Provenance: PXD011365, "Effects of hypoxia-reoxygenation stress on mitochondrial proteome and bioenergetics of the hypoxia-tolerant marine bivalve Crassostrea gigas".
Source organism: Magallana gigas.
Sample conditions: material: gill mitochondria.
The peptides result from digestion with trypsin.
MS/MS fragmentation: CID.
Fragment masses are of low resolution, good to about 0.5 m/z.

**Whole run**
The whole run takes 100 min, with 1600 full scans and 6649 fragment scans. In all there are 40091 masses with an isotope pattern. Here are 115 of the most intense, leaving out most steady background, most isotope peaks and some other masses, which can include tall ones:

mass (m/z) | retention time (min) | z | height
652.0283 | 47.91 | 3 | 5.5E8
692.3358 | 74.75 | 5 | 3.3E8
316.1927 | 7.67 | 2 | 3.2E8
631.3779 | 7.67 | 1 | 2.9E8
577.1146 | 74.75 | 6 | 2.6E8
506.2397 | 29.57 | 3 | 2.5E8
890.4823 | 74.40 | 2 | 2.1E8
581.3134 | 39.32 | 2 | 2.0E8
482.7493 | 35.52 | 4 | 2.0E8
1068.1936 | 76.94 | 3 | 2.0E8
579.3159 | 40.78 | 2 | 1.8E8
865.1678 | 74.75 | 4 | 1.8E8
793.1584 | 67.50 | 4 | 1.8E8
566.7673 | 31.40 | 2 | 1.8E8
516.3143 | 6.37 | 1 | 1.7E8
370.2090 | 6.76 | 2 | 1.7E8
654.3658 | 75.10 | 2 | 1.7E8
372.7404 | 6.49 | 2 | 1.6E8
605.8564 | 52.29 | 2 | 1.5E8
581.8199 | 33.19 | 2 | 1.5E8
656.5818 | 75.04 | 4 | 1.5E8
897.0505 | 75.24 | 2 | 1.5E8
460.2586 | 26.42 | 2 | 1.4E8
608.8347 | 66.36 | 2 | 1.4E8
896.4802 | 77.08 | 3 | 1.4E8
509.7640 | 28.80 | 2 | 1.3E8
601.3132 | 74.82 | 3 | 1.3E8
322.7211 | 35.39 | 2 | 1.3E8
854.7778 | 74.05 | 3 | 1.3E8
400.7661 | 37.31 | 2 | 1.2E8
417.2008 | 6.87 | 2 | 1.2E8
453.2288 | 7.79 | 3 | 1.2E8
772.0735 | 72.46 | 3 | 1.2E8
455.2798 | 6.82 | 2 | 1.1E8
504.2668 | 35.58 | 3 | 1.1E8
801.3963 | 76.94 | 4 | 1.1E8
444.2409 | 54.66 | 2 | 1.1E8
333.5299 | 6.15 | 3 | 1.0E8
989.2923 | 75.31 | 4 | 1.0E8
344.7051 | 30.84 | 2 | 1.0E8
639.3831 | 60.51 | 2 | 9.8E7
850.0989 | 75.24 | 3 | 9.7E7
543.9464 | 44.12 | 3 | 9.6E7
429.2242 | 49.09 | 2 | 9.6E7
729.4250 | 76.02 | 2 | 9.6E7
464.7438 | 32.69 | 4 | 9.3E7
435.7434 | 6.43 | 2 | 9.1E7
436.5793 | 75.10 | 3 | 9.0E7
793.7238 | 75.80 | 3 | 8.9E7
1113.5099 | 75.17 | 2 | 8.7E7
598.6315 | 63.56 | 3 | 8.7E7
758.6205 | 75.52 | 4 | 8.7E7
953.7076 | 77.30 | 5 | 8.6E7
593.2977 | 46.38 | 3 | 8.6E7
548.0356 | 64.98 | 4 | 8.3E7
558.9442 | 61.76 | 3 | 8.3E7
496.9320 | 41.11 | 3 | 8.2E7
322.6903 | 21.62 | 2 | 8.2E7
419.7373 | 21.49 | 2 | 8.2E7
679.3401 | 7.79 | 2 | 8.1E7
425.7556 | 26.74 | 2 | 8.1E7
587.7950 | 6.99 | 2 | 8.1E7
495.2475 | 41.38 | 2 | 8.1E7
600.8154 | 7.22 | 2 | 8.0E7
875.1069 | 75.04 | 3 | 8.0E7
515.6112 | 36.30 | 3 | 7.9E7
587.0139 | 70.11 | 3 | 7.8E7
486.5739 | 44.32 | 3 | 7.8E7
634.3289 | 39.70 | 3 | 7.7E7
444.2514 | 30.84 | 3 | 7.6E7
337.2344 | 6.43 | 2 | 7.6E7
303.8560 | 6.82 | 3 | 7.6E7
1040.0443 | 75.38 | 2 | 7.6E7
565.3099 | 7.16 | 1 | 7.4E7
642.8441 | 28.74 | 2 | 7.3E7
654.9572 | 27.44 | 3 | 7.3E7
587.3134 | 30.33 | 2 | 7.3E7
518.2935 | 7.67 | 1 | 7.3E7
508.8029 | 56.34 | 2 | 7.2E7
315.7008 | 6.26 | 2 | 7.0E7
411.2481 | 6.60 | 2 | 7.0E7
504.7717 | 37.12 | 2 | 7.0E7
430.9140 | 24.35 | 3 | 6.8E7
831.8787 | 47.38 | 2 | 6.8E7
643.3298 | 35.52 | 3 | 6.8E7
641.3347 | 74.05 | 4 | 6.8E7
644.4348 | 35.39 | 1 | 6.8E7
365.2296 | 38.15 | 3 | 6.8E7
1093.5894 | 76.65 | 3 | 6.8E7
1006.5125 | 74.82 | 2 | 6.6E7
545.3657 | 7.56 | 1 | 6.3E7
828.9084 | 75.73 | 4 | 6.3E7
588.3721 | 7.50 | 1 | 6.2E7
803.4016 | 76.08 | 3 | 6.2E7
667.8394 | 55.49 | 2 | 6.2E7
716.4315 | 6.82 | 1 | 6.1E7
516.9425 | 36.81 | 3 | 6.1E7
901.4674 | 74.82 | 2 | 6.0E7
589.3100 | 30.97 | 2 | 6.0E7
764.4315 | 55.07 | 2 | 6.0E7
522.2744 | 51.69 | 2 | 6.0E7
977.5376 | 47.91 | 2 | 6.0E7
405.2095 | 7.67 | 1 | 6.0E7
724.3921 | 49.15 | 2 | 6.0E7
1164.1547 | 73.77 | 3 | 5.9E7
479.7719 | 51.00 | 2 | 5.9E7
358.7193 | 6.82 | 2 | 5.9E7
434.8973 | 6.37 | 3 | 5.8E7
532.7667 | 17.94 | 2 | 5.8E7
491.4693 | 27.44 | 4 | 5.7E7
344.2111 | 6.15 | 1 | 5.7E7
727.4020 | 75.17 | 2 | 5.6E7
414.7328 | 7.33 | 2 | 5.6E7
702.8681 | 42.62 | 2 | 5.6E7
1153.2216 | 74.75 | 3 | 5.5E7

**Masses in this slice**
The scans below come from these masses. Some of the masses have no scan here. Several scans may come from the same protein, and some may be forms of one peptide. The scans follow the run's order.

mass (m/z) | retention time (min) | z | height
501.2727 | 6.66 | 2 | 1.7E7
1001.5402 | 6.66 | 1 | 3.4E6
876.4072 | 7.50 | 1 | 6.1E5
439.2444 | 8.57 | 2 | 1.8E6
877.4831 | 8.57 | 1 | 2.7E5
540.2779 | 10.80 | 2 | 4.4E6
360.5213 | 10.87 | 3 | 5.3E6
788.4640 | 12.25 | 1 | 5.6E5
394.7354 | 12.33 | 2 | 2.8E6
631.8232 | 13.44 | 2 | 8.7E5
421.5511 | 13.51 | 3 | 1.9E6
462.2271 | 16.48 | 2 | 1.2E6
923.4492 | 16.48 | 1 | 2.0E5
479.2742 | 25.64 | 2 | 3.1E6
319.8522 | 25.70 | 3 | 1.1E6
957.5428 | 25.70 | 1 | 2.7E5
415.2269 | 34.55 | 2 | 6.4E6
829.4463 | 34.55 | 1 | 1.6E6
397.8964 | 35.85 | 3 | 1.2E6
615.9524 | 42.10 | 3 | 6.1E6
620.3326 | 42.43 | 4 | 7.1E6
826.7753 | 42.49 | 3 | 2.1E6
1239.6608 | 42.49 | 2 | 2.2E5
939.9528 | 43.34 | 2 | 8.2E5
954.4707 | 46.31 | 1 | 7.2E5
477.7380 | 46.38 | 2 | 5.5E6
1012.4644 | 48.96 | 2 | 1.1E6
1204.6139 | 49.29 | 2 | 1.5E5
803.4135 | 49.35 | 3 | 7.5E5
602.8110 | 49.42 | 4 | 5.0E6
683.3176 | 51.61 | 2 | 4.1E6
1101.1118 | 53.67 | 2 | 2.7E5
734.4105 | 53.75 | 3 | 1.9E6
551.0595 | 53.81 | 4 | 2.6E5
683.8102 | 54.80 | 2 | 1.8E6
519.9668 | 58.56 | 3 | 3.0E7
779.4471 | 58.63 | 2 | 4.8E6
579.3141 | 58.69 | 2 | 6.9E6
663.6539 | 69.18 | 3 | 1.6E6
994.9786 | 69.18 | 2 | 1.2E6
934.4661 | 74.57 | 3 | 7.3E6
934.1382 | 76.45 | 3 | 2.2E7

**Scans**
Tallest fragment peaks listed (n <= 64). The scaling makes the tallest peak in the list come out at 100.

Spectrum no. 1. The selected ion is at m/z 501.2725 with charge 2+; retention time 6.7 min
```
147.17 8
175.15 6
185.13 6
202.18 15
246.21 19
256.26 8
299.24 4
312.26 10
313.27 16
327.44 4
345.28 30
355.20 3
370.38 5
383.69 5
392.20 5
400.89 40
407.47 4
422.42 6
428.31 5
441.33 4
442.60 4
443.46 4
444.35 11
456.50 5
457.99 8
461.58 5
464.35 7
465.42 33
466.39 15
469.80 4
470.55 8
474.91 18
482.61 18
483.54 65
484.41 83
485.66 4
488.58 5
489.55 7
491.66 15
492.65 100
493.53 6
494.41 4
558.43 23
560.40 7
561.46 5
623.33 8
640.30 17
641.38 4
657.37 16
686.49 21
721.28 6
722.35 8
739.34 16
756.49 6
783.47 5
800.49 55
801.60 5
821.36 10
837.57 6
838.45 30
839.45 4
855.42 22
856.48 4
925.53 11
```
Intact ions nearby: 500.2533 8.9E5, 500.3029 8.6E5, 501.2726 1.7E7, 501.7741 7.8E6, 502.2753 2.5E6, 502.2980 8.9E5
Explained peaks: 492.65 is precursor-H2O^2+, 800.49 is y7, 400.89 is y7^2+, 838.45 is b8-NH3, 345.28 is y3, 558.43 is y5, 855.42 is b8, 686.49 is y6, 246.21 is y2, 640.30 is b6-NH3, 657.37 is b6, 739.34 is b7-NH3, 202.18 is b2, 444.35 is y4, 147.17 is y1, 756.49 is b7, 837.57 is b8-H2O, 185.13 is b2-NH3, 801.60 is y7 iso1, 783.47 is y7-NH3, 856.48 is b8 iso1, 839.45 is b8-NH3 iso1, 299.24 is b3-NH3, 641.38 is b6-NH3 iso1
Candidate sequences:
1. SNNQNVVVK 0.99
Source protein: Retinol dehydrogenase 13 (A0A8W8I872, Magallana gigas)

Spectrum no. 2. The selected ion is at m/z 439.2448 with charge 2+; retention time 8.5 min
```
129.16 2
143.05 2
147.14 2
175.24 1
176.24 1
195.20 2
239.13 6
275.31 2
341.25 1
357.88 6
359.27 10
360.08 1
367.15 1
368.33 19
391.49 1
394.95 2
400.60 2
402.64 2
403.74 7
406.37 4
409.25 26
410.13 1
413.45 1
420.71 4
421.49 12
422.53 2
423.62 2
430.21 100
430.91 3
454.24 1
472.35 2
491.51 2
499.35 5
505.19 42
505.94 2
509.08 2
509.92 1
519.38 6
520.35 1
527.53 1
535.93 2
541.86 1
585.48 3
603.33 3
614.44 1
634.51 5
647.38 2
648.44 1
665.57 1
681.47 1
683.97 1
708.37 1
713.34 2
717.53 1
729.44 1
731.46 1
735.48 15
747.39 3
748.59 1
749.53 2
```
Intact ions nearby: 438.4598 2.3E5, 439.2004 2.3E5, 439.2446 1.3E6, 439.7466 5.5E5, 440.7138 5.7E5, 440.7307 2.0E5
Explained peaks: 430.21 is precursor-H2O^2+, 368.33 is y6^2+, 735.48 is y6, 359.27 is b4, 403.74 is y7^2+, 519.38 is y4, 634.51 is y5, 406.37 is y3, 585.48 is b6-H2O, 603.33 is b6, 129.16 is y1-H2O, 143.05 is b2, 472.35 is b5, 520.35 is y4 iso1, 360.08 is b4 iso1
Candidate sequences:
1. AATDIMKK 0.99
Source protein: a variant or close relative of Retinol dehydrogenase 13 (A0A8W8I872, Magallana gigas)

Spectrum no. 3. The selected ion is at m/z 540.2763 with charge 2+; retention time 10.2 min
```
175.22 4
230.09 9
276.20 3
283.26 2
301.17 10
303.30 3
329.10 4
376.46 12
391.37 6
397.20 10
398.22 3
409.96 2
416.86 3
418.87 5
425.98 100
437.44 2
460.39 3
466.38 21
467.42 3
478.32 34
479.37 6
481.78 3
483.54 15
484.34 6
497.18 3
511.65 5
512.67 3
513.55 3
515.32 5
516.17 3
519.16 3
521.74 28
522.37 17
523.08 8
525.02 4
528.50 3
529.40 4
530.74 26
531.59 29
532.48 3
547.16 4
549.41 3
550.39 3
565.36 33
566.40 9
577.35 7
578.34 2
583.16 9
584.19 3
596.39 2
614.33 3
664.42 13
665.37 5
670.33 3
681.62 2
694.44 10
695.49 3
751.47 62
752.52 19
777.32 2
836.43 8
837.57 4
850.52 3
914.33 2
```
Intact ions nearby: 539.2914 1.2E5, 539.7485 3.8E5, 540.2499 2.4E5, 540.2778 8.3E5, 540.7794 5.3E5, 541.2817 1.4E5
Explained peaks: 425.98 is y7^2+, 751.47 is y6, 565.36 is y4, 531.59 is precursor-H2O^2+, 466.38 is y3, 752.52 is y6 iso1, 483.54 is y8^2+, 376.46 is y6^2+, 301.17 is a4, 694.44 is y5, 566.40 is y4 iso1, 230.09 is b3, 515.32 is b6, 175.22 is y1, 329.10 is b4, 303.30 is y2, 695.49 is y5 iso1, 614.33 is b7, 497.18 is b6-H2O, 467.42 is y3 iso1, 850.52 is y7, 777.32 is b8, 596.39 is b7-H2O
Candidate sequences:
1. GGDVGEVYKR 0.99
Source protein: Arginine kinase (A0A8W8JJL1, Magallana gigas)

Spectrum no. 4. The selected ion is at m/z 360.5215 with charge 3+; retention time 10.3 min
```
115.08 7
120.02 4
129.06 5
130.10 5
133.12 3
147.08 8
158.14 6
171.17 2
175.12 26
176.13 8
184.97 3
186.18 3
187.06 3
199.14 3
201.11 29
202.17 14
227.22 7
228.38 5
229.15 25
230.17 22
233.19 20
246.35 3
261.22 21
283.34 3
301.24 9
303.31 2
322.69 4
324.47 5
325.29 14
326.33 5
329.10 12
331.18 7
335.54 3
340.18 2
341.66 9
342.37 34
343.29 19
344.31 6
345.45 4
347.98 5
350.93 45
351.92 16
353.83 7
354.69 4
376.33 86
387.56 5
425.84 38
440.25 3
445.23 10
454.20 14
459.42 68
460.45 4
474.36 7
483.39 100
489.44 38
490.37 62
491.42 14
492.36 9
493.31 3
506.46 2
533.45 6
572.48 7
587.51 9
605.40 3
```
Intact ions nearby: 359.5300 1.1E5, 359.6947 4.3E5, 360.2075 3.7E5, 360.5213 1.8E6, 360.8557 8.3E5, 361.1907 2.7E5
Same neutral mass as scan 3, at another charge and at about the same time. The peaks in common include that scan's b4, y1, y2, y6^2+, y7^2+ and y8^2+.
Explained peaks: 483.39 is y8^2+, 376.33 is y6^2+, 425.84 is y7^2+, 175.12 is y1, 329.10 is b4, 341.66 is y9^3+, 115.08 is b2, 303.31 is y2
Candidate sequences:
1. GGDVGEVYKR 0.99
Source protein: Arginine kinase (A0A8W8JJL1, Magallana gigas)

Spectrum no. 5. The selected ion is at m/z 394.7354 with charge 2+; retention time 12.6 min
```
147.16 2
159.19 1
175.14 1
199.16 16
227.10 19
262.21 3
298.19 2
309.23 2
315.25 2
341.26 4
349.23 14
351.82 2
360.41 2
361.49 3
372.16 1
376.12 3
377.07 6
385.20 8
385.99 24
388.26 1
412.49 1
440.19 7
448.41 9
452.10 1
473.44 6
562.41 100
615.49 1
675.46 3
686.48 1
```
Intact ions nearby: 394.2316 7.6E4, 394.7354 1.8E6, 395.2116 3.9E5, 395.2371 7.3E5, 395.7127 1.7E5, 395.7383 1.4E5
Explained peaks: 562.41 is y5, 385.99 is precursor-H2O^2+, 227.10 is b2, 199.16 is a2, 349.23 is y3, 448.41 is y4, 440.19 is b4, 341.26 is b3, 675.46 is y6, 262.21 is y2, 175.14 is y1
Candidate sequences:
1. IINVSSR 0.99
Source protein: Retinol dehydrogenase 13 (A0A8W8I872, Magallana gigas)

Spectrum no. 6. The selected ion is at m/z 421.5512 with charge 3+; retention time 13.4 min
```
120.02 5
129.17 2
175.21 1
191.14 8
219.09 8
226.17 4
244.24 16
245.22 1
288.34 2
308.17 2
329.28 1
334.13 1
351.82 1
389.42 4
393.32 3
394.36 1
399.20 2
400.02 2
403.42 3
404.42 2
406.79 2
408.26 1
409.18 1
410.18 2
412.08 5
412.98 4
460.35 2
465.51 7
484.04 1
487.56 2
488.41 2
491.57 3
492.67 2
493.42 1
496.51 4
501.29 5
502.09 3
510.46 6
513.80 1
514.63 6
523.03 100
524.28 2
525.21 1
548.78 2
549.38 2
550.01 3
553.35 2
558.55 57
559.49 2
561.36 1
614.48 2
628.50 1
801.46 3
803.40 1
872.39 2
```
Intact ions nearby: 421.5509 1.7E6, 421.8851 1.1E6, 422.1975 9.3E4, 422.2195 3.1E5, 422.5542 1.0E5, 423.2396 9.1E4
Explained peaks: 523.03 is y9^2+, 558.55 is y10^2+, 244.24 is y2, 191.14 is a2, 219.09 is b2, 465.51 is y8^2+, 510.46 is b9^2+, 226.17 is y2-H2O, 129.17 is y1-H2O, 460.35 is y4
Candidate sequences:
1. FADNINKSEPK 0.99
Source protein: Retinol dehydrogenase 13 (A0A8W8I872, Magallana gigas)

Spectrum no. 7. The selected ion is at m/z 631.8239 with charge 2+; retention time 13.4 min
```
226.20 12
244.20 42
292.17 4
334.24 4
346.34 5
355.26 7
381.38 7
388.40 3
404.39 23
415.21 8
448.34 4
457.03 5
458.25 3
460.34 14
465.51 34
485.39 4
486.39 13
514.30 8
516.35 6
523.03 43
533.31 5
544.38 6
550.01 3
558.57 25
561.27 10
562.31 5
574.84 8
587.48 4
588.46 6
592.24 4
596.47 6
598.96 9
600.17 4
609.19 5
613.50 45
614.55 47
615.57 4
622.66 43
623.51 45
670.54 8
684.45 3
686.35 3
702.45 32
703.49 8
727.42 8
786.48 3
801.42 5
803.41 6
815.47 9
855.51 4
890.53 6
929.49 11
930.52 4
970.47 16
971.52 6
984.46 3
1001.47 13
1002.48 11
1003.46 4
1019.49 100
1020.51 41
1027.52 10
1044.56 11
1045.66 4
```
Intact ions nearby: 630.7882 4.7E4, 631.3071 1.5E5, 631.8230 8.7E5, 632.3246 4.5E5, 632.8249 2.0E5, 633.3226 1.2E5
The same neutral mass as scan 6, at another charge and at about the same time. Shared peaks include that scan's y2, y4, y8^2+, y9^2+ and y10^2+.
Explained peaks: 1019.49 is b9, 622.66 is precursor-H2O^2+, 523.03 is y9^2+, 244.20 is y2, 1020.51 is b9 iso1, 465.51 is y8^2+, 702.45 is y6, 558.57 is y10^2+, 460.34 is y4, 1001.47 is b9-H2O, 226.20 is y2-H2O, 929.49 is y8, 1044.56 is y9, 561.27 is b5, 1027.52 is y9-NH3, 815.47 is y7, 703.49 is y6 iso1, 355.26 is y3-H2O, 588.46 is y5, 803.41 is b7, 890.53 is b8, 533.31 is a5, 562.31 is b5 iso1, 334.24 is b3, 1045.66 is y9 iso1, 930.52 is y8 iso1, 448.34 is b4, 684.45 is y6-H2O, 786.48 is b7-NH3
Candidate sequences:
1. FADNINKSEPK 0.99
Source protein: Retinol dehydrogenase 13 (A0A8W8I872, Magallana gigas)

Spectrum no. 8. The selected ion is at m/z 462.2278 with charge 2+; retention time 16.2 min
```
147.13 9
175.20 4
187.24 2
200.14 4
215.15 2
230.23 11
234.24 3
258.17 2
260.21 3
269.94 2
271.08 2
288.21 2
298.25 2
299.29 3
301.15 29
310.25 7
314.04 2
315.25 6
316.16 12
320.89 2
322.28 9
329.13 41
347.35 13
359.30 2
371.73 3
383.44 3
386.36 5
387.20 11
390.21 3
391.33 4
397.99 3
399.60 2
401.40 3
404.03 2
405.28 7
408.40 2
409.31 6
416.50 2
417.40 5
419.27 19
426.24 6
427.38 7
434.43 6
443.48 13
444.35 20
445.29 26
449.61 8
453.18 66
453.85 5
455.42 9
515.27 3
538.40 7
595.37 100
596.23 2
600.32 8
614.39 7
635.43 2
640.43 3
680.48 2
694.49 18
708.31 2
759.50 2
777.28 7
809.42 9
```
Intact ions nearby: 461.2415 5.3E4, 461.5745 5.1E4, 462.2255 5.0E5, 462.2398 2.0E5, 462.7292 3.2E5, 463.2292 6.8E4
Against scan 3, this peptide measures about 156.10 Da lighter. The peaks in common include scan 3's b3, b4, b6 and b7. Moved by the same mass: scan 3's y2 to 147.13 (y1 here), y3 to 310.25 (y2 here), y4 to 409.31 (y3 here), y5 to 538.40 (y4 here), y6 to 595.37 (y5 here).
Explained peaks: 595.37 is y5, 453.18 is precursor-H2O^2+, 329.13 is b4, 694.49 is y6, 230.23 is b3, 809.42 is y7, 147.13 is y1, 538.40 is y4, 310.25 is y2, 614.39 is b7, 405.28 is y7^2+, 409.31 is y3, 386.36 is b5, 391.33 is y3-H2O, 515.27 is b6, 596.23 is y5 iso1, 298.25 is y5^2+
Candidate sequences:
1. GGDVGEVYK 0.99
Source protein: Arginine kinase (A0A8W8JJL1, Magallana gigas)

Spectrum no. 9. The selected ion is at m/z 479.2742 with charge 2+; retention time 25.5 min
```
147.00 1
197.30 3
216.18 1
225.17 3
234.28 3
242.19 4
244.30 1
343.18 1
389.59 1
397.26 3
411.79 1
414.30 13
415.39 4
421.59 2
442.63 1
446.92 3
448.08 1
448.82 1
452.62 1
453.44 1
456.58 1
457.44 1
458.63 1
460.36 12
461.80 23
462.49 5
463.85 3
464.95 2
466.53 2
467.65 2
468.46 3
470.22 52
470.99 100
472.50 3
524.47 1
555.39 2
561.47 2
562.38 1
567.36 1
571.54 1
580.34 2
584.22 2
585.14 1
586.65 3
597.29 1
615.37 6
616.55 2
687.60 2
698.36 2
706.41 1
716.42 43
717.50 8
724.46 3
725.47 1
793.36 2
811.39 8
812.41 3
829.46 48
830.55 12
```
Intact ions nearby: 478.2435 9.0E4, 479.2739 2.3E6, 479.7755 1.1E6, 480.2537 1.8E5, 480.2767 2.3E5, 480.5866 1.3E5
Explained peaks: 470.22 is precursor-H2O^2+, 829.46 is y7, 716.42 is y6, 830.55 is y7 iso1, 717.50 is y6 iso1, 615.37 is y5, 242.19 is b2, 724.46 is b6, 397.26 is y3, 225.17 is b2-NH3, 234.28 is y2, 616.55 is y5 iso1, 725.47 is b6 iso1
Candidate sequences:
1. KLTFAYSK 0.99
Source protein: Arginine kinase (A0A8W8JJL1, Magallana gigas)

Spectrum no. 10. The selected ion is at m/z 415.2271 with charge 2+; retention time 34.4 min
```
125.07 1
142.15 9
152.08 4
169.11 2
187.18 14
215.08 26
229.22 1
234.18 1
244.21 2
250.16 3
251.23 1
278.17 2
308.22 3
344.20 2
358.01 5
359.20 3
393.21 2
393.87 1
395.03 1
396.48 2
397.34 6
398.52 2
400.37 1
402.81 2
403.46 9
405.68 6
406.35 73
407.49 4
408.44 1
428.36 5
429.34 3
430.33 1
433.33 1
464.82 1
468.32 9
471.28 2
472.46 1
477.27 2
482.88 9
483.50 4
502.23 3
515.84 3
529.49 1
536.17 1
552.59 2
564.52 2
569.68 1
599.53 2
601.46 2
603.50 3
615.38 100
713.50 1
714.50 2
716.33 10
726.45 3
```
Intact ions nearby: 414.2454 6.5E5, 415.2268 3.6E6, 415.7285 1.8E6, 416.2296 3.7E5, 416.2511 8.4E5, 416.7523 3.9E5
Against scan 9, the neutral mass is about 128.09 Da lighter. Recurring here: scan 9's y3, y5 and y6.
Explained peaks: 615.38 is y5, 406.35 is precursor-H2O^2+, 215.08 is b2, 187.18 is a2, 716.33 is y6, 468.32 is y4, 397.34 is y3, 308.22 is y5^2+, 344.20 is b3-H2O, 398.52 is y3 iso1
Candidate sequences:
1. LTFAYSK 0.95
Source protein: Arginine kinase (A0A8W8JJL1, Magallana gigas)

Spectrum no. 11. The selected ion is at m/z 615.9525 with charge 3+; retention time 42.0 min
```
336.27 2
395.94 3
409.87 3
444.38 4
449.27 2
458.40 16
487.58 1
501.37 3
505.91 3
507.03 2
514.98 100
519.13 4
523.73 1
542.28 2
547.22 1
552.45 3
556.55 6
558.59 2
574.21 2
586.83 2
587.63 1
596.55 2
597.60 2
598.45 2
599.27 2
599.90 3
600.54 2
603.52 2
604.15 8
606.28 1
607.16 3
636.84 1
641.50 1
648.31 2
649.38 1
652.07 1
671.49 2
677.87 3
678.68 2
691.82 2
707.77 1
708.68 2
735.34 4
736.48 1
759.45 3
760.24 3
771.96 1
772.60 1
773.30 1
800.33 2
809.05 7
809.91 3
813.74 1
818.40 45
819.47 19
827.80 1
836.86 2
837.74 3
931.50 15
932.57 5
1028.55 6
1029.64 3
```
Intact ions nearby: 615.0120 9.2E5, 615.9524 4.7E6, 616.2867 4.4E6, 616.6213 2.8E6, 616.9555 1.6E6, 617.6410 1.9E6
Explained peaks: 514.98 is y9^2+, 818.40 is b7, 819.47 is b7 iso1, 458.40 is b8^2+, 931.50 is y8, 556.55 is b10^2+, 1028.55 is y9, 932.57 is y8 iso1, 735.34 is y6, 409.87 is b7^2+, 1029.64 is y9 iso1, 599.90 is b11^2+, 574.21 is b5, 648.31 is y5, 736.48 is y6 iso1, 649.38 is y5 iso1
Candidate sequences:
1. SHEGYPFPPVSTDEQR 0.99
Source protein: Arginine kinase (A0A8W8JJL1, Magallana gigas)

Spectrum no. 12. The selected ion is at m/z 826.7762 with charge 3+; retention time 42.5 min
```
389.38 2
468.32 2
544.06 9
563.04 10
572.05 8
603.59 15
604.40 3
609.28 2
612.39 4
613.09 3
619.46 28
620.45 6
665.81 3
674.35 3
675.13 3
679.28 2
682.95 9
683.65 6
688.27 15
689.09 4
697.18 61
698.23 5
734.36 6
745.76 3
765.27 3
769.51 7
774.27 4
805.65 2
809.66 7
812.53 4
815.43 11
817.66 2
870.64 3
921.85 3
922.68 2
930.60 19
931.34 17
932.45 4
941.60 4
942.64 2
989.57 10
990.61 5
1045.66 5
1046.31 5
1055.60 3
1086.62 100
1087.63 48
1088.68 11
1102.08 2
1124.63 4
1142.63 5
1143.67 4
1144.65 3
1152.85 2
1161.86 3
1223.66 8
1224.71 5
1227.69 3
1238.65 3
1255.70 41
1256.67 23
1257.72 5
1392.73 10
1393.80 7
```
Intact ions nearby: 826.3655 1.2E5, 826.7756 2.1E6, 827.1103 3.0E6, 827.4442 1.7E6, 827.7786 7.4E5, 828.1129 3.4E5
Explained peaks: 1086.62 is y10, 697.18 is b13^2+, 1087.63 is y10 iso1, 1255.70 is b12, 619.46 is y5, 1256.67 is b12 iso1, 930.60 is b18^2+, 603.59 is y11-H2O^2+ or y17^3+, 815.43 is y7-H2O, 989.57 is y9, 563.04 is b11-H2O^2+, 1392.73 is b13, 544.06 is y10^2+, 572.05 is b11^2+, 1223.66 is y11, 1393.80 is b13 iso1, 734.36 is y6, 620.45 is y5 iso1, 1224.71 is y11 iso1, 990.61 is y9 iso1, 1142.63 is b11, 1045.66 is b20^2+, 941.60 is b9, 612.39 is y11^2+, 1124.63 is b11-H2O, 1238.65 is b12-NH3, 1055.60 is b10, 870.64 is b8, 1161.86 is y22^2+, 389.38 is y3, 942.64 is b9 iso1, 1102.08 is b21^2+
Candidate sequences:
1. RLQGTNVTANSLHPGVVDTELTR 0.99
Source protein: Retinol dehydrogenase 13 (A0A8W8I872, Magallana gigas)

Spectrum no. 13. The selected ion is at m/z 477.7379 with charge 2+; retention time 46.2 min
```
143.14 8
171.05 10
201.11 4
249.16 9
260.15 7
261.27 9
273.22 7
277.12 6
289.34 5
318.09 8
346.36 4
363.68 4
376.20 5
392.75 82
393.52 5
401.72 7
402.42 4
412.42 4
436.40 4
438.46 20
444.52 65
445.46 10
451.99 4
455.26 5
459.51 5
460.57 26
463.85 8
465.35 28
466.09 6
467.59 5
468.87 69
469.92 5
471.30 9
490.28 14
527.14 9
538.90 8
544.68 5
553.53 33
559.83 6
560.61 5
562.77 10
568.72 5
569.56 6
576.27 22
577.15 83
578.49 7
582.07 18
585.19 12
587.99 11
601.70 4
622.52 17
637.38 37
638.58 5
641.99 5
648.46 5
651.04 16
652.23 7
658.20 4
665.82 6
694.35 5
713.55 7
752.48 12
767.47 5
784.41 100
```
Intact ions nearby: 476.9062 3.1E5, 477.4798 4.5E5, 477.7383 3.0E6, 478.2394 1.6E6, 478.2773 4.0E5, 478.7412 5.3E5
Explained peaks: 784.41 is y6, 392.75 is y6^2+, 468.87 is precursor-H2O^2+, 637.38 is y5, 465.35 is b4, 490.28 is y4, 171.05 is b2, 261.27 is y2, 143.14 is a2, 694.35 is b6, 638.58 is y5 iso1, 767.47 is y6-NH3, 376.20 is y3
Candidate sequences:
1. GIFFNDNK 0.99
Source protein: Arginine kinase (A0A8W8JJL1, Magallana gigas)

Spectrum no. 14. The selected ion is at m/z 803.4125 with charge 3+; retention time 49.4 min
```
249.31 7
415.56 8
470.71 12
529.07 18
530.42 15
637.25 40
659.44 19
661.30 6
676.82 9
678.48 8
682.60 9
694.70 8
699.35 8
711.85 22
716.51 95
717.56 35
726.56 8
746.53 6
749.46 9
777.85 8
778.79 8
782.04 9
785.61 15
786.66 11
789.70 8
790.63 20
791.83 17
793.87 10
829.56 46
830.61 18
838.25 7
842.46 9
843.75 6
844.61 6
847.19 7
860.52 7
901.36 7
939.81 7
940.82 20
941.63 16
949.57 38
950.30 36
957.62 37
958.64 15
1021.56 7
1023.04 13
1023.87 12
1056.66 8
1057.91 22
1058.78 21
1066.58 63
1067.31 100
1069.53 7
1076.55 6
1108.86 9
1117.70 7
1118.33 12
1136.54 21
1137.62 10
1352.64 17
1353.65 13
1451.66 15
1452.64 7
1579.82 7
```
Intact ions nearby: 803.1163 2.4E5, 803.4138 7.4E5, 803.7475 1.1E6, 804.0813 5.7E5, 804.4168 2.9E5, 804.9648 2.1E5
Explained peaks: 716.51 is y6, 1066.58 is y19^2+, 829.56 is y7, 637.25 is y11^2+, 949.57 is y17^2+, 957.62 is y8, 717.56 is y6 iso1, 1136.54 is b10, 790.63 is b14^2+, 659.44 is y5, 830.61 is y7 iso1, 529.07 is y9^2+, 1352.64 is b12, 958.64 is y8 iso1, 1451.66 is b13, 530.42 is y4, 1023.04 is y18^2+, 1353.65 is b12 iso1, 1137.62 is b10 iso1, 676.82 is b12^2+, 749.46 is y20^3+, 1108.86 is b20-H2O^2+, 682.60 is y18^3+, 694.70 is y12^2+, 1056.66 is y9, 699.35 is y6-NH3, 726.56 is b13^2+, 415.56 is y7^2+, 847.19 is b15^2+, 249.31 is a2, 1452.64 is b13 iso1, 1579.82 is b14, 1021.56 is b9, 1117.70 is b20^2+, 901.36 is y16^2+, 661.30 is b6-H2O
Candidate sequences:
1. YLSFPARGEDSEVQIGENKLR 0.99
Source protein: SHSP domain-containing protein (A0A8W8IZC7, Magallana gigas)

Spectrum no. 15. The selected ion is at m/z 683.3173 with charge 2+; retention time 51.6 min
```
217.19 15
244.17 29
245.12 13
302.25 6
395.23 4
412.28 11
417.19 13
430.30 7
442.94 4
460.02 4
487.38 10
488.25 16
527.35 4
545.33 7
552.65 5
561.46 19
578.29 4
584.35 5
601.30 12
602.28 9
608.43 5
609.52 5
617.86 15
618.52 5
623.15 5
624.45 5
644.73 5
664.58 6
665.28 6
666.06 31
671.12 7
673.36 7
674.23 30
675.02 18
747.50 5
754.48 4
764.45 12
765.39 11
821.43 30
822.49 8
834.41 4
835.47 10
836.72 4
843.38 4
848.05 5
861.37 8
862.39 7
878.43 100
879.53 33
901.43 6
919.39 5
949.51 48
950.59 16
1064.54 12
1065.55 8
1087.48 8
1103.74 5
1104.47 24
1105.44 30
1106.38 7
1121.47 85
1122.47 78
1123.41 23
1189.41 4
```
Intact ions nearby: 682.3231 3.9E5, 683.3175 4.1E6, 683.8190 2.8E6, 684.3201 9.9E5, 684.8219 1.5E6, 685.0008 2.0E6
Explained peaks: 878.43 is y8, 1121.47 is y11, 949.51 is y9, 879.53 is y8 iso1, 674.23 is precursor-H2O^2+, 1105.44 is b11-NH3, 821.43 is y7, 244.17 is y2, 1104.47 is b11-H2O or y11-NH3, 561.46 is y11^2+, 488.25 is b5, 950.59 is y9 iso1, 217.19 is a2, 617.86 is y12^2+, 417.19 is b4, 245.12 is b2, 601.30 is y5, 764.45 is y6, 1064.54 is y10, 765.39 is b8, 412.28 is y3-H2O, 487.38 is y4, 602.28 is b7, 1065.55 is y10 iso1, 822.49 is y7 iso1, 430.30 is y3, 1106.38 is b11-NH3 iso1, 545.33 is b6, 302.25 is b3, 919.39 is b10-NH3, 527.35 is b6-H2O
Candidate sequences:
1. MLGDAGGYNGWPK 0.99
Source protein: Arginine kinase (A0A8W8JJL1, Magallana gigas)

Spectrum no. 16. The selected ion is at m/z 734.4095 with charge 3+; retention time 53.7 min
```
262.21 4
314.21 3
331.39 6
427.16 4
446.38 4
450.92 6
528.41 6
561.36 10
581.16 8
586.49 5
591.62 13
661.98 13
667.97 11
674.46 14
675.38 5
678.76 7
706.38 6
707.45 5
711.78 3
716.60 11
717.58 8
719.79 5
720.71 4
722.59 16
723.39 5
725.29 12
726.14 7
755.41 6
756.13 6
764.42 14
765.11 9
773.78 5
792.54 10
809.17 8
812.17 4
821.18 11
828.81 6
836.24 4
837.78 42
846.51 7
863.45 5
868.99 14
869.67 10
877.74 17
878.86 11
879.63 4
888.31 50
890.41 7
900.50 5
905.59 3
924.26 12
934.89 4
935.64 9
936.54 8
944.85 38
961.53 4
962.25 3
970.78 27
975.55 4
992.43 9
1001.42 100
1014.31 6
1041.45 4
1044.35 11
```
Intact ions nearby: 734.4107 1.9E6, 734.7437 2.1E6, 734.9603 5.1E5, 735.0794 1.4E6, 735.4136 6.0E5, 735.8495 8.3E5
Explained peaks: 1001.42 is y20^2+, 888.31 is y18^2+, 837.78 is y17^2+, 944.85 is y19^2+, 970.78 is b20^2+, 674.46 is y6, 764.42 is b16^2+ or y15-H2O^2+, 716.60 is y14^2+, 821.18 is b17^2+, 667.97 is y20^3+, 561.36 is y5, 869.67 is b18-H2O^2+, 809.17 is y16^2+, 846.51 is y8, 528.41 is b5, 675.38 is y6 iso1, 975.55 is y9, 427.16 is b4, 446.38 is y4, 262.21 is y2, 314.21 is b3
Candidate sequences:
1. TVIITGANTGIGKETAIDLASR 0.99
Source protein: Retinol dehydrogenase 13 (A0A8W8I872, Magallana gigas)

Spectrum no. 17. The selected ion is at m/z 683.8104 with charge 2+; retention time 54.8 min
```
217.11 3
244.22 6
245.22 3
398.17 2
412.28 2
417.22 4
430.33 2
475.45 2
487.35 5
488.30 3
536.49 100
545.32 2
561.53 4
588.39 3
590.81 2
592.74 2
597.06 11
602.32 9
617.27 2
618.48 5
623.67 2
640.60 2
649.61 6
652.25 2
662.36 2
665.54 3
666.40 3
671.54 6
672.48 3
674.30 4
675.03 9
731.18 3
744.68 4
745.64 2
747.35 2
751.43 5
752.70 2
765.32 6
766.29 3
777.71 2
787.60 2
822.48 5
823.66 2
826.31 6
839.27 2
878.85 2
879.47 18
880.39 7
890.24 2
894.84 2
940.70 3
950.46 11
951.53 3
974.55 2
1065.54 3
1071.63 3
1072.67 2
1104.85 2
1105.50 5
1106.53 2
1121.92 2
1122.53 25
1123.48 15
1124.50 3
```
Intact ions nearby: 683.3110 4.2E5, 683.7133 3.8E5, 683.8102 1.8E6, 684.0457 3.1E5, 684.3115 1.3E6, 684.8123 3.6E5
Against scan 15, the neutral mass is about 0.99 Da heavier. The peaks in common include that scan's b2, b4, b5, b6, y2, y3 and y4.
Explained peaks: 1122.53 is y11, 879.47 is y8, 950.46 is y9, 675.03 is precursor-H2O^2+, 602.32 is y5 or b7, 880.39 is b9, 244.22 is y2, 822.48 is y7, 487.35 is y4, 618.48 is y12^2+, 417.22 is b4, 488.30 is b5, 217.11 is a2, 245.22 is b2, 1065.54 is y10, 951.53 is y9 iso1, 545.32 is b6, 823.66 is y7 iso1, 430.33 is y3
Candidate sequences:
1. MLGDAGGYN[Deamidated]GWPK 0.95
Source protein: Arginine kinase (A0A8W8JJL1, Magallana gigas)

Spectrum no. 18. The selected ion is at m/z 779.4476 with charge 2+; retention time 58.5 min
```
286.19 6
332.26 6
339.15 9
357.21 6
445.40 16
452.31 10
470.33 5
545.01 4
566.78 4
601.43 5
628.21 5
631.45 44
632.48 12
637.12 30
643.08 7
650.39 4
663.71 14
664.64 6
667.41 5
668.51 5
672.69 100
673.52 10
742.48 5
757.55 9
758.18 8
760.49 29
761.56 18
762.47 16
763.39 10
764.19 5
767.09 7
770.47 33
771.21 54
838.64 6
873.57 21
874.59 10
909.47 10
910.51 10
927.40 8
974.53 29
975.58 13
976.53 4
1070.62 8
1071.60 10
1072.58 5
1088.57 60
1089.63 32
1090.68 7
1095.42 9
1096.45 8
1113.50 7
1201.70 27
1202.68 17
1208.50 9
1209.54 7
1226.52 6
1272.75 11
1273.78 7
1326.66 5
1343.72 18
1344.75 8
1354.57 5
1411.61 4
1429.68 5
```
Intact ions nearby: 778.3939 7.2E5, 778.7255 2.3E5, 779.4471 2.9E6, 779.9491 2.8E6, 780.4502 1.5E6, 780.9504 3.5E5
Explained peaks: 672.69 is y13^2+, 1088.57 is y10, 631.45 is y6, 770.47 is precursor-H2O^2+, 1089.63 is y10 iso1, 637.12 is y12^2+, 974.53 is y9, 760.49 is y7, 1201.70 is y11, 873.57 is y8, 761.56 is y7 iso1, 1343.72 is y13, 1202.68 is y11 iso1, 445.40 is y4, 975.58 is y9 iso1, 632.48 is y6 iso1, 1272.75 is y12, 910.51 is b9-NH3, 452.31 is b5-H2O, 1071.60 is y10-NH3, 909.47 is b9-H2O, 874.59 is y8 iso1, 339.15 is b4-H2O, 1070.62 is y10-H2O, 1344.75 is y13 iso1, 927.40 is b9, 1113.50 is b11, 1273.78 is y12 iso1, 332.26 is y3, 357.21 is b4, 286.19 is b3, 470.33 is b5, 667.41 is b7-H2O, 601.43 is y11^2+, 1072.58 is y10-NH3 iso1, 742.48 is y7-H2O, 545.01 is y10^2+
Candidate sequences:
1. TIAALNTLEGELKGK 0.99
Source protein: Arginine kinase (A0A8W8JJL1, Magallana gigas)

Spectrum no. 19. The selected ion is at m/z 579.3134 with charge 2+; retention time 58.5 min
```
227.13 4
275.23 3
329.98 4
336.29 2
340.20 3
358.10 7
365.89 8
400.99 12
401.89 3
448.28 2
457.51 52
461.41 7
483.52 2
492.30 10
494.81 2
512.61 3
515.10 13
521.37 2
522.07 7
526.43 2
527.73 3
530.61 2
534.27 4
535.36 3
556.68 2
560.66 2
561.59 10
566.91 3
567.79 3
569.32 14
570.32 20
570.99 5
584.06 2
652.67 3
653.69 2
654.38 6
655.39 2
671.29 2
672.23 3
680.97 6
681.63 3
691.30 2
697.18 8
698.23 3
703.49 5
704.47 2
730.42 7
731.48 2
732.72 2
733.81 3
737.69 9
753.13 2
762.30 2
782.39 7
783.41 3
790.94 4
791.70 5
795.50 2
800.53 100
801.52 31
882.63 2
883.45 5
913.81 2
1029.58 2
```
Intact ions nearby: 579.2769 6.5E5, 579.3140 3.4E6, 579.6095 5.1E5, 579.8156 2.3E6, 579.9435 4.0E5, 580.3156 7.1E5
Explained peaks: 800.53 is y6, 457.51 is y7^2+, 801.52 is y6 iso1, 570.32 is precursor-H2O^2+, 515.10 is y8^2+, 400.99 is y6^2+, 358.10 is b3, 461.41 is y3, 883.45 is b7, 703.49 is y5, 227.13 is b2-H2O, 275.23 is y2, 340.20 is b3-H2O, 704.47 is y5 iso1
Candidate sequences:
1. [Acetyl]-SDLPELWKK 0.99
Source protein: Arginine kinase (A0A8W8JJL1, Magallana gigas)

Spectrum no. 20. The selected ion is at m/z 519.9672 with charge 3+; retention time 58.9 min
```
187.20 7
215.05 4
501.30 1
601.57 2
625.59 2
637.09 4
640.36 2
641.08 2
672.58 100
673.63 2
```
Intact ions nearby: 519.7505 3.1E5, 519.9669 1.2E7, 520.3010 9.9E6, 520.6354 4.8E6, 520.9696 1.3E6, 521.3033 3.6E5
The same neutral mass as scan 18, at another charge and at about the same time. Recurring here: that scan's y11^2+, y12^2+ and y13^2+.
Explained peaks: 672.58 is y13^2+, 215.05 is b2, 637.09 is y12^2+, 601.57 is y11^2+
Candidate sequences:
1. TIAALNTLEGELKGK 0.60
Source protein: Arginine kinase (A0A8W8JJL1, Magallana gigas), if the peptide is right

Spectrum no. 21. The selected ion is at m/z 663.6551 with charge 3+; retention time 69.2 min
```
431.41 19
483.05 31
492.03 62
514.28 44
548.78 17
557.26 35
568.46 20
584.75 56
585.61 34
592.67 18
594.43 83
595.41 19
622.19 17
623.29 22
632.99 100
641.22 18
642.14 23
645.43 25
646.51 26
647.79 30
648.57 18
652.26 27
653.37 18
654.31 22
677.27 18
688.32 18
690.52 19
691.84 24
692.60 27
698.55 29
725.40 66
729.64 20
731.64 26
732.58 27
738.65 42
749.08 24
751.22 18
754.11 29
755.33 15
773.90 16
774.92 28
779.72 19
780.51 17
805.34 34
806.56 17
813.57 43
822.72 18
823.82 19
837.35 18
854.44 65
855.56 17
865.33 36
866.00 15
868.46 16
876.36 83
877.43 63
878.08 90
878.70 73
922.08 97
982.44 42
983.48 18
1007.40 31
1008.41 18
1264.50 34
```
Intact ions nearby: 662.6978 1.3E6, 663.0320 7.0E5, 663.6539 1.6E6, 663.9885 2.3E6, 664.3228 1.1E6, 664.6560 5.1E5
Explained peaks: 632.99 is b11^2+, 922.08 is b16^2+, 876.36 is b8, 594.43 is y5, 725.40 is y6, 854.44 is y7, 492.03 is y8^2+, 514.28 is b5, 738.65 is y12^2+, 982.44 is y8, 865.33 is b15^2+, 557.26 is y9^2+, 1264.50 is b11, 805.34 is b7, 1007.40 is b9, 698.55 is b12^2+, 568.46 is b10^2+, 595.41 is y5 iso1, 431.41 is y4, 779.72 is b13^2+, 983.48 is y8 iso1, 1008.41 is b9 iso1, 837.35 is y7-NH3 or b14^2+, 677.27 is b6, 592.67 is y10^2+, 855.56 is y7 iso1
Candidate sequences:
1. LGLTEYQAMQEMYNGIK 0.99
Source protein: Arginine kinase (A0A8W8JJL1, Magallana gigas)

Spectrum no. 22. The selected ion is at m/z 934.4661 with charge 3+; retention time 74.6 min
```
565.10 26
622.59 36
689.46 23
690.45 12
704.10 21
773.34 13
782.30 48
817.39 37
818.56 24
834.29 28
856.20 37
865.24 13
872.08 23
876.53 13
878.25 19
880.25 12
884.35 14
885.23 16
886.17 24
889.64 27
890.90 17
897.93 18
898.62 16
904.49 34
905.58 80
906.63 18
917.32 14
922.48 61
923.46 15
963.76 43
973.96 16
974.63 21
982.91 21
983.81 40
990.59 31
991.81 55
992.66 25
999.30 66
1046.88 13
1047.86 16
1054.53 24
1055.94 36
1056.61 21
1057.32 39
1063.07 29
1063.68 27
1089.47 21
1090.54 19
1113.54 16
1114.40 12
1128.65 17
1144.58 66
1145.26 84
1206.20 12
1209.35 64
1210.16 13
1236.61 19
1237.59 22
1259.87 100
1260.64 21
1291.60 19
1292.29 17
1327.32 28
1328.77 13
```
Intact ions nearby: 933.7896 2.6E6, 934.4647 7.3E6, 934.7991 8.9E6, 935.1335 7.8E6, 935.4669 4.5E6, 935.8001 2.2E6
Against scan 21, the neutral mass is about 812.43 Da heavier. The peaks in common include that scan's b8 and b16^2+. Shifted by that mass, divided by the ion's charge: scan 21's y8^2+ to 897.93 (y15^2+ here), y9^2+ to 963.76 (y16^2+ here), y10^2+ to 999.30 (y17^2+ here), y12^2+ to 1144.58 (y19^2+ here).
Explained peaks: 1259.87 is y21^2+, 1144.58 is y19^2+, 999.30 is y17^2+, 1209.35 is y20^2+, 922.48 is b16^2+, 963.76 is y16^2+, 622.59 is y11^2+, 1063.07 is y18^2+, 834.29 is y14^2+ or y21-H2O^3+, 689.46 is b12-H2O^2+, 704.10 is y12^2+, 897.93 is y15^2+, 1128.65 is y10, 876.53 is b8
Candidate sequences:
1. LGLTEYQAMQEMYN[Deamidated]GIKEIIQAEK 0.85
Source protein: Arginine kinase (A0A8W8JJL1, Magallana gigas)

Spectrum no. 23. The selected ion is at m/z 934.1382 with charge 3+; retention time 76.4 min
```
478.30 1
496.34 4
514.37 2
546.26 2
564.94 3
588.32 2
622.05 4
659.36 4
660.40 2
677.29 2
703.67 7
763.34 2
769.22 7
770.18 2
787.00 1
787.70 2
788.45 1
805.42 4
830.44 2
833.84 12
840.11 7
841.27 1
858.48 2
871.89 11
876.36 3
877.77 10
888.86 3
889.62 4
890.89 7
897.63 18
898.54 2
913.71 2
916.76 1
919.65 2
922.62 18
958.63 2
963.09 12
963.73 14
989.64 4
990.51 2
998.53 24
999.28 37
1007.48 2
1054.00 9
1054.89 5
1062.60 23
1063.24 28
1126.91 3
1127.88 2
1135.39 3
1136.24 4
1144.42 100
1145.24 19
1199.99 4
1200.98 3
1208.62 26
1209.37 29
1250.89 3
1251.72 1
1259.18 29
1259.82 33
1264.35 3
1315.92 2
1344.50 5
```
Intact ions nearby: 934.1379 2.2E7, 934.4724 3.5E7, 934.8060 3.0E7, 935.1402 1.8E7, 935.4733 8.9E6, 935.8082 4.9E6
Relative to scan 22, the neutral mass is about 0.98 Da lighter. The peaks in common include scan 22's b8, y12^2+, y15^2+, y18^2+ and y19^2+.
Explained peaks: 1144.42 is y19^2+, 1259.18 is y21^2+, 1208.62 is y20^2+, 998.53 is y17^2+, 1062.60 is y18^2+, 897.63 is y15^2+, 833.84 is y14^2+ or y21-H2O^3+, 963.09 is y16^2+, 877.77 is y22^3+, 1054.00 is y18-NH3^2+ or y18-H2O^2+, 703.67 is y12^2+, 769.22 is y13^2+, 1344.50 is y23^2+, 496.34 is b5-H2O, 659.36 is b6-H2O, 622.05 is y11^2+, 805.42 is b7, 876.36 is b8, 564.94 is y10^2+, 830.44 is y7, 858.48 is b8-H2O, 677.29 is b6, 660.40 is b6-H2O iso1
Candidate sequences:
1. LGLTEYQAMQEMYNGIKEIIQAEK 0.99
Source protein: Arginine kinase (A0A8W8JJL1, Magallana gigas)

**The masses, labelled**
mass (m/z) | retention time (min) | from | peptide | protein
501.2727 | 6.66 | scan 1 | SNNQNVVVK | Retinol dehydrogenase 13 (A0A8W8I872)
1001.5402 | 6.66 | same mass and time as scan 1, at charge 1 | SNNQNVVVK | Retinol dehydrogenase 13 (A0A8W8I872)
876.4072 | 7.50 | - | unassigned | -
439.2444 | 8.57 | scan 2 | AATDIMKK | a variant or close relative of Retinol dehydrogenase 13 (A0A8W8I872)
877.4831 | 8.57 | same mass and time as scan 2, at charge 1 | AATDIMKK | a variant or close relative of Retinol dehydrogenase 13 (A0A8W8I872)
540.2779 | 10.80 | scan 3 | GGDVGEVYKR | Arginine kinase (A0A8W8JJL1)
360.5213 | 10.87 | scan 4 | GGDVGEVYKR | Arginine kinase (A0A8W8JJL1)
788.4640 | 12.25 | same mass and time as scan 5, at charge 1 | IINVSSR | Retinol dehydrogenase 13 (A0A8W8I872)
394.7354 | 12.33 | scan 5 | IINVSSR | Retinol dehydrogenase 13 (A0A8W8I872)
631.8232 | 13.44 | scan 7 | FADNINKSEPK | Retinol dehydrogenase 13 (A0A8W8I872)
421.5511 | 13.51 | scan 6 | FADNINKSEPK | Retinol dehydrogenase 13 (A0A8W8I872)
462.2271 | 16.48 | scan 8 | GGDVGEVYK | Arginine kinase (A0A8W8JJL1)
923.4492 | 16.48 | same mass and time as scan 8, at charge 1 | GGDVGEVYK | Arginine kinase (A0A8W8JJL1)
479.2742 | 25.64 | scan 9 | KLTFAYSK | Arginine kinase (A0A8W8JJL1)
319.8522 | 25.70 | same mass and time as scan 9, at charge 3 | KLTFAYSK | Arginine kinase (A0A8W8JJL1)
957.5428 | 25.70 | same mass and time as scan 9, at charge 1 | KLTFAYSK | Arginine kinase (A0A8W8JJL1)
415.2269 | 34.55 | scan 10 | LTFAYSK | Arginine kinase (A0A8W8JJL1)
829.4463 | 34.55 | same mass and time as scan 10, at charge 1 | LTFAYSK | Arginine kinase (A0A8W8JJL1)
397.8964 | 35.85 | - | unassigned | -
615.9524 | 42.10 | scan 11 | SHEGYPFPPVSTDEQR | Arginine kinase (A0A8W8JJL1)
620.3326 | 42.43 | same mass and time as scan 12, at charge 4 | RLQGTNVTANSLHPGVVDTELTR | Retinol dehydrogenase 13 (A0A8W8I872)
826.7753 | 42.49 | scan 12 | RLQGTNVTANSLHPGVVDTELTR | Retinol dehydrogenase 13 (A0A8W8I872)
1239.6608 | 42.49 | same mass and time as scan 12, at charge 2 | RLQGTNVTANSLHPGVVDTELTR | Retinol dehydrogenase 13 (A0A8W8I872)
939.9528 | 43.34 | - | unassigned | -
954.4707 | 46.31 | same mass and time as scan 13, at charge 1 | GIFFNDNK | Arginine kinase (A0A8W8JJL1)
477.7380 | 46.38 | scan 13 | GIFFNDNK | Arginine kinase (A0A8W8JJL1)
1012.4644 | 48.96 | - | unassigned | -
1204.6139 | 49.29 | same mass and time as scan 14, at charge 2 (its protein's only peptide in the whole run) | YLSFPARGEDSEVQIGENKLR | SHSP domain-containing protein (A0A8W8IZC7) (rests on one peptide)
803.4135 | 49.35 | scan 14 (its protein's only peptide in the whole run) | YLSFPARGEDSEVQIGENKLR | SHSP domain-containing protein (A0A8W8IZC7) (rests on one peptide)
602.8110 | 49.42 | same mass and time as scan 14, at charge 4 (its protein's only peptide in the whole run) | YLSFPARGEDSEVQIGENKLR | SHSP domain-containing protein (A0A8W8IZC7) (rests on one peptide)
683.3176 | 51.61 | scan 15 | MLGDAGGYNGWPK | Arginine kinase (A0A8W8JJL1)
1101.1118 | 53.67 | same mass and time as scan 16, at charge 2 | TVIITGANTGIGKETAIDLASR | Retinol dehydrogenase 13 (A0A8W8I872)
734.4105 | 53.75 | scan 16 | TVIITGANTGIGKETAIDLASR | Retinol dehydrogenase 13 (A0A8W8I872)
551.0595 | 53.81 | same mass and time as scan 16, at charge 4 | TVIITGANTGIGKETAIDLASR | Retinol dehydrogenase 13 (A0A8W8I872)
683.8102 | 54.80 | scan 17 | MLGDAGGYN[Deamidated]GWPK | Arginine kinase (A0A8W8JJL1)
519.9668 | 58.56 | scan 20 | TIAALNTLEGELKGK (uncertain) | Arginine kinase (A0A8W8JJL1), if the peptide is right
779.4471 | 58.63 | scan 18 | TIAALNTLEGELKGK | Arginine kinase (A0A8W8JJL1)
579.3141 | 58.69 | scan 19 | [Acetyl]-SDLPELWKK | Arginine kinase (A0A8W8JJL1)
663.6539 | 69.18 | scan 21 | LGLTEYQAMQEMYNGIK | Arginine kinase (A0A8W8JJL1)
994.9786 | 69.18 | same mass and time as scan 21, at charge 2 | LGLTEYQAMQEMYNGIK | Arginine kinase (A0A8W8JJL1)
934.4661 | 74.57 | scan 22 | LGLTEYQAMQEMYN[Deamidated]GIKEIIQAEK | Arginine kinase (A0A8W8JJL1)
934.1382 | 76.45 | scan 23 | LGLTEYQAMQEMYNGIKEIIQAEK | Arginine kinase (A0A8W8JJL1)

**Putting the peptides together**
- Scans 1, 2, 5, 6, 7, 12 and 16: 6 peptides of Retinol dehydrogenase 13 (A0A8W8I872, Magallana gigas) or of its close relatives.
- Scans 3, 4, 8, 9, 10, 11, 13, 15, 17, 18, 19, 21, 22 and 23: 11 peptides of Arginine kinase (A0A8W8JJL1, Magallana gigas). These scans cover residues 27-35, 148-163, 170-184, 212-224, 227-234, 254-263, 274-281 and 349-372 of its 375 residues. Scan 20 may belong here too.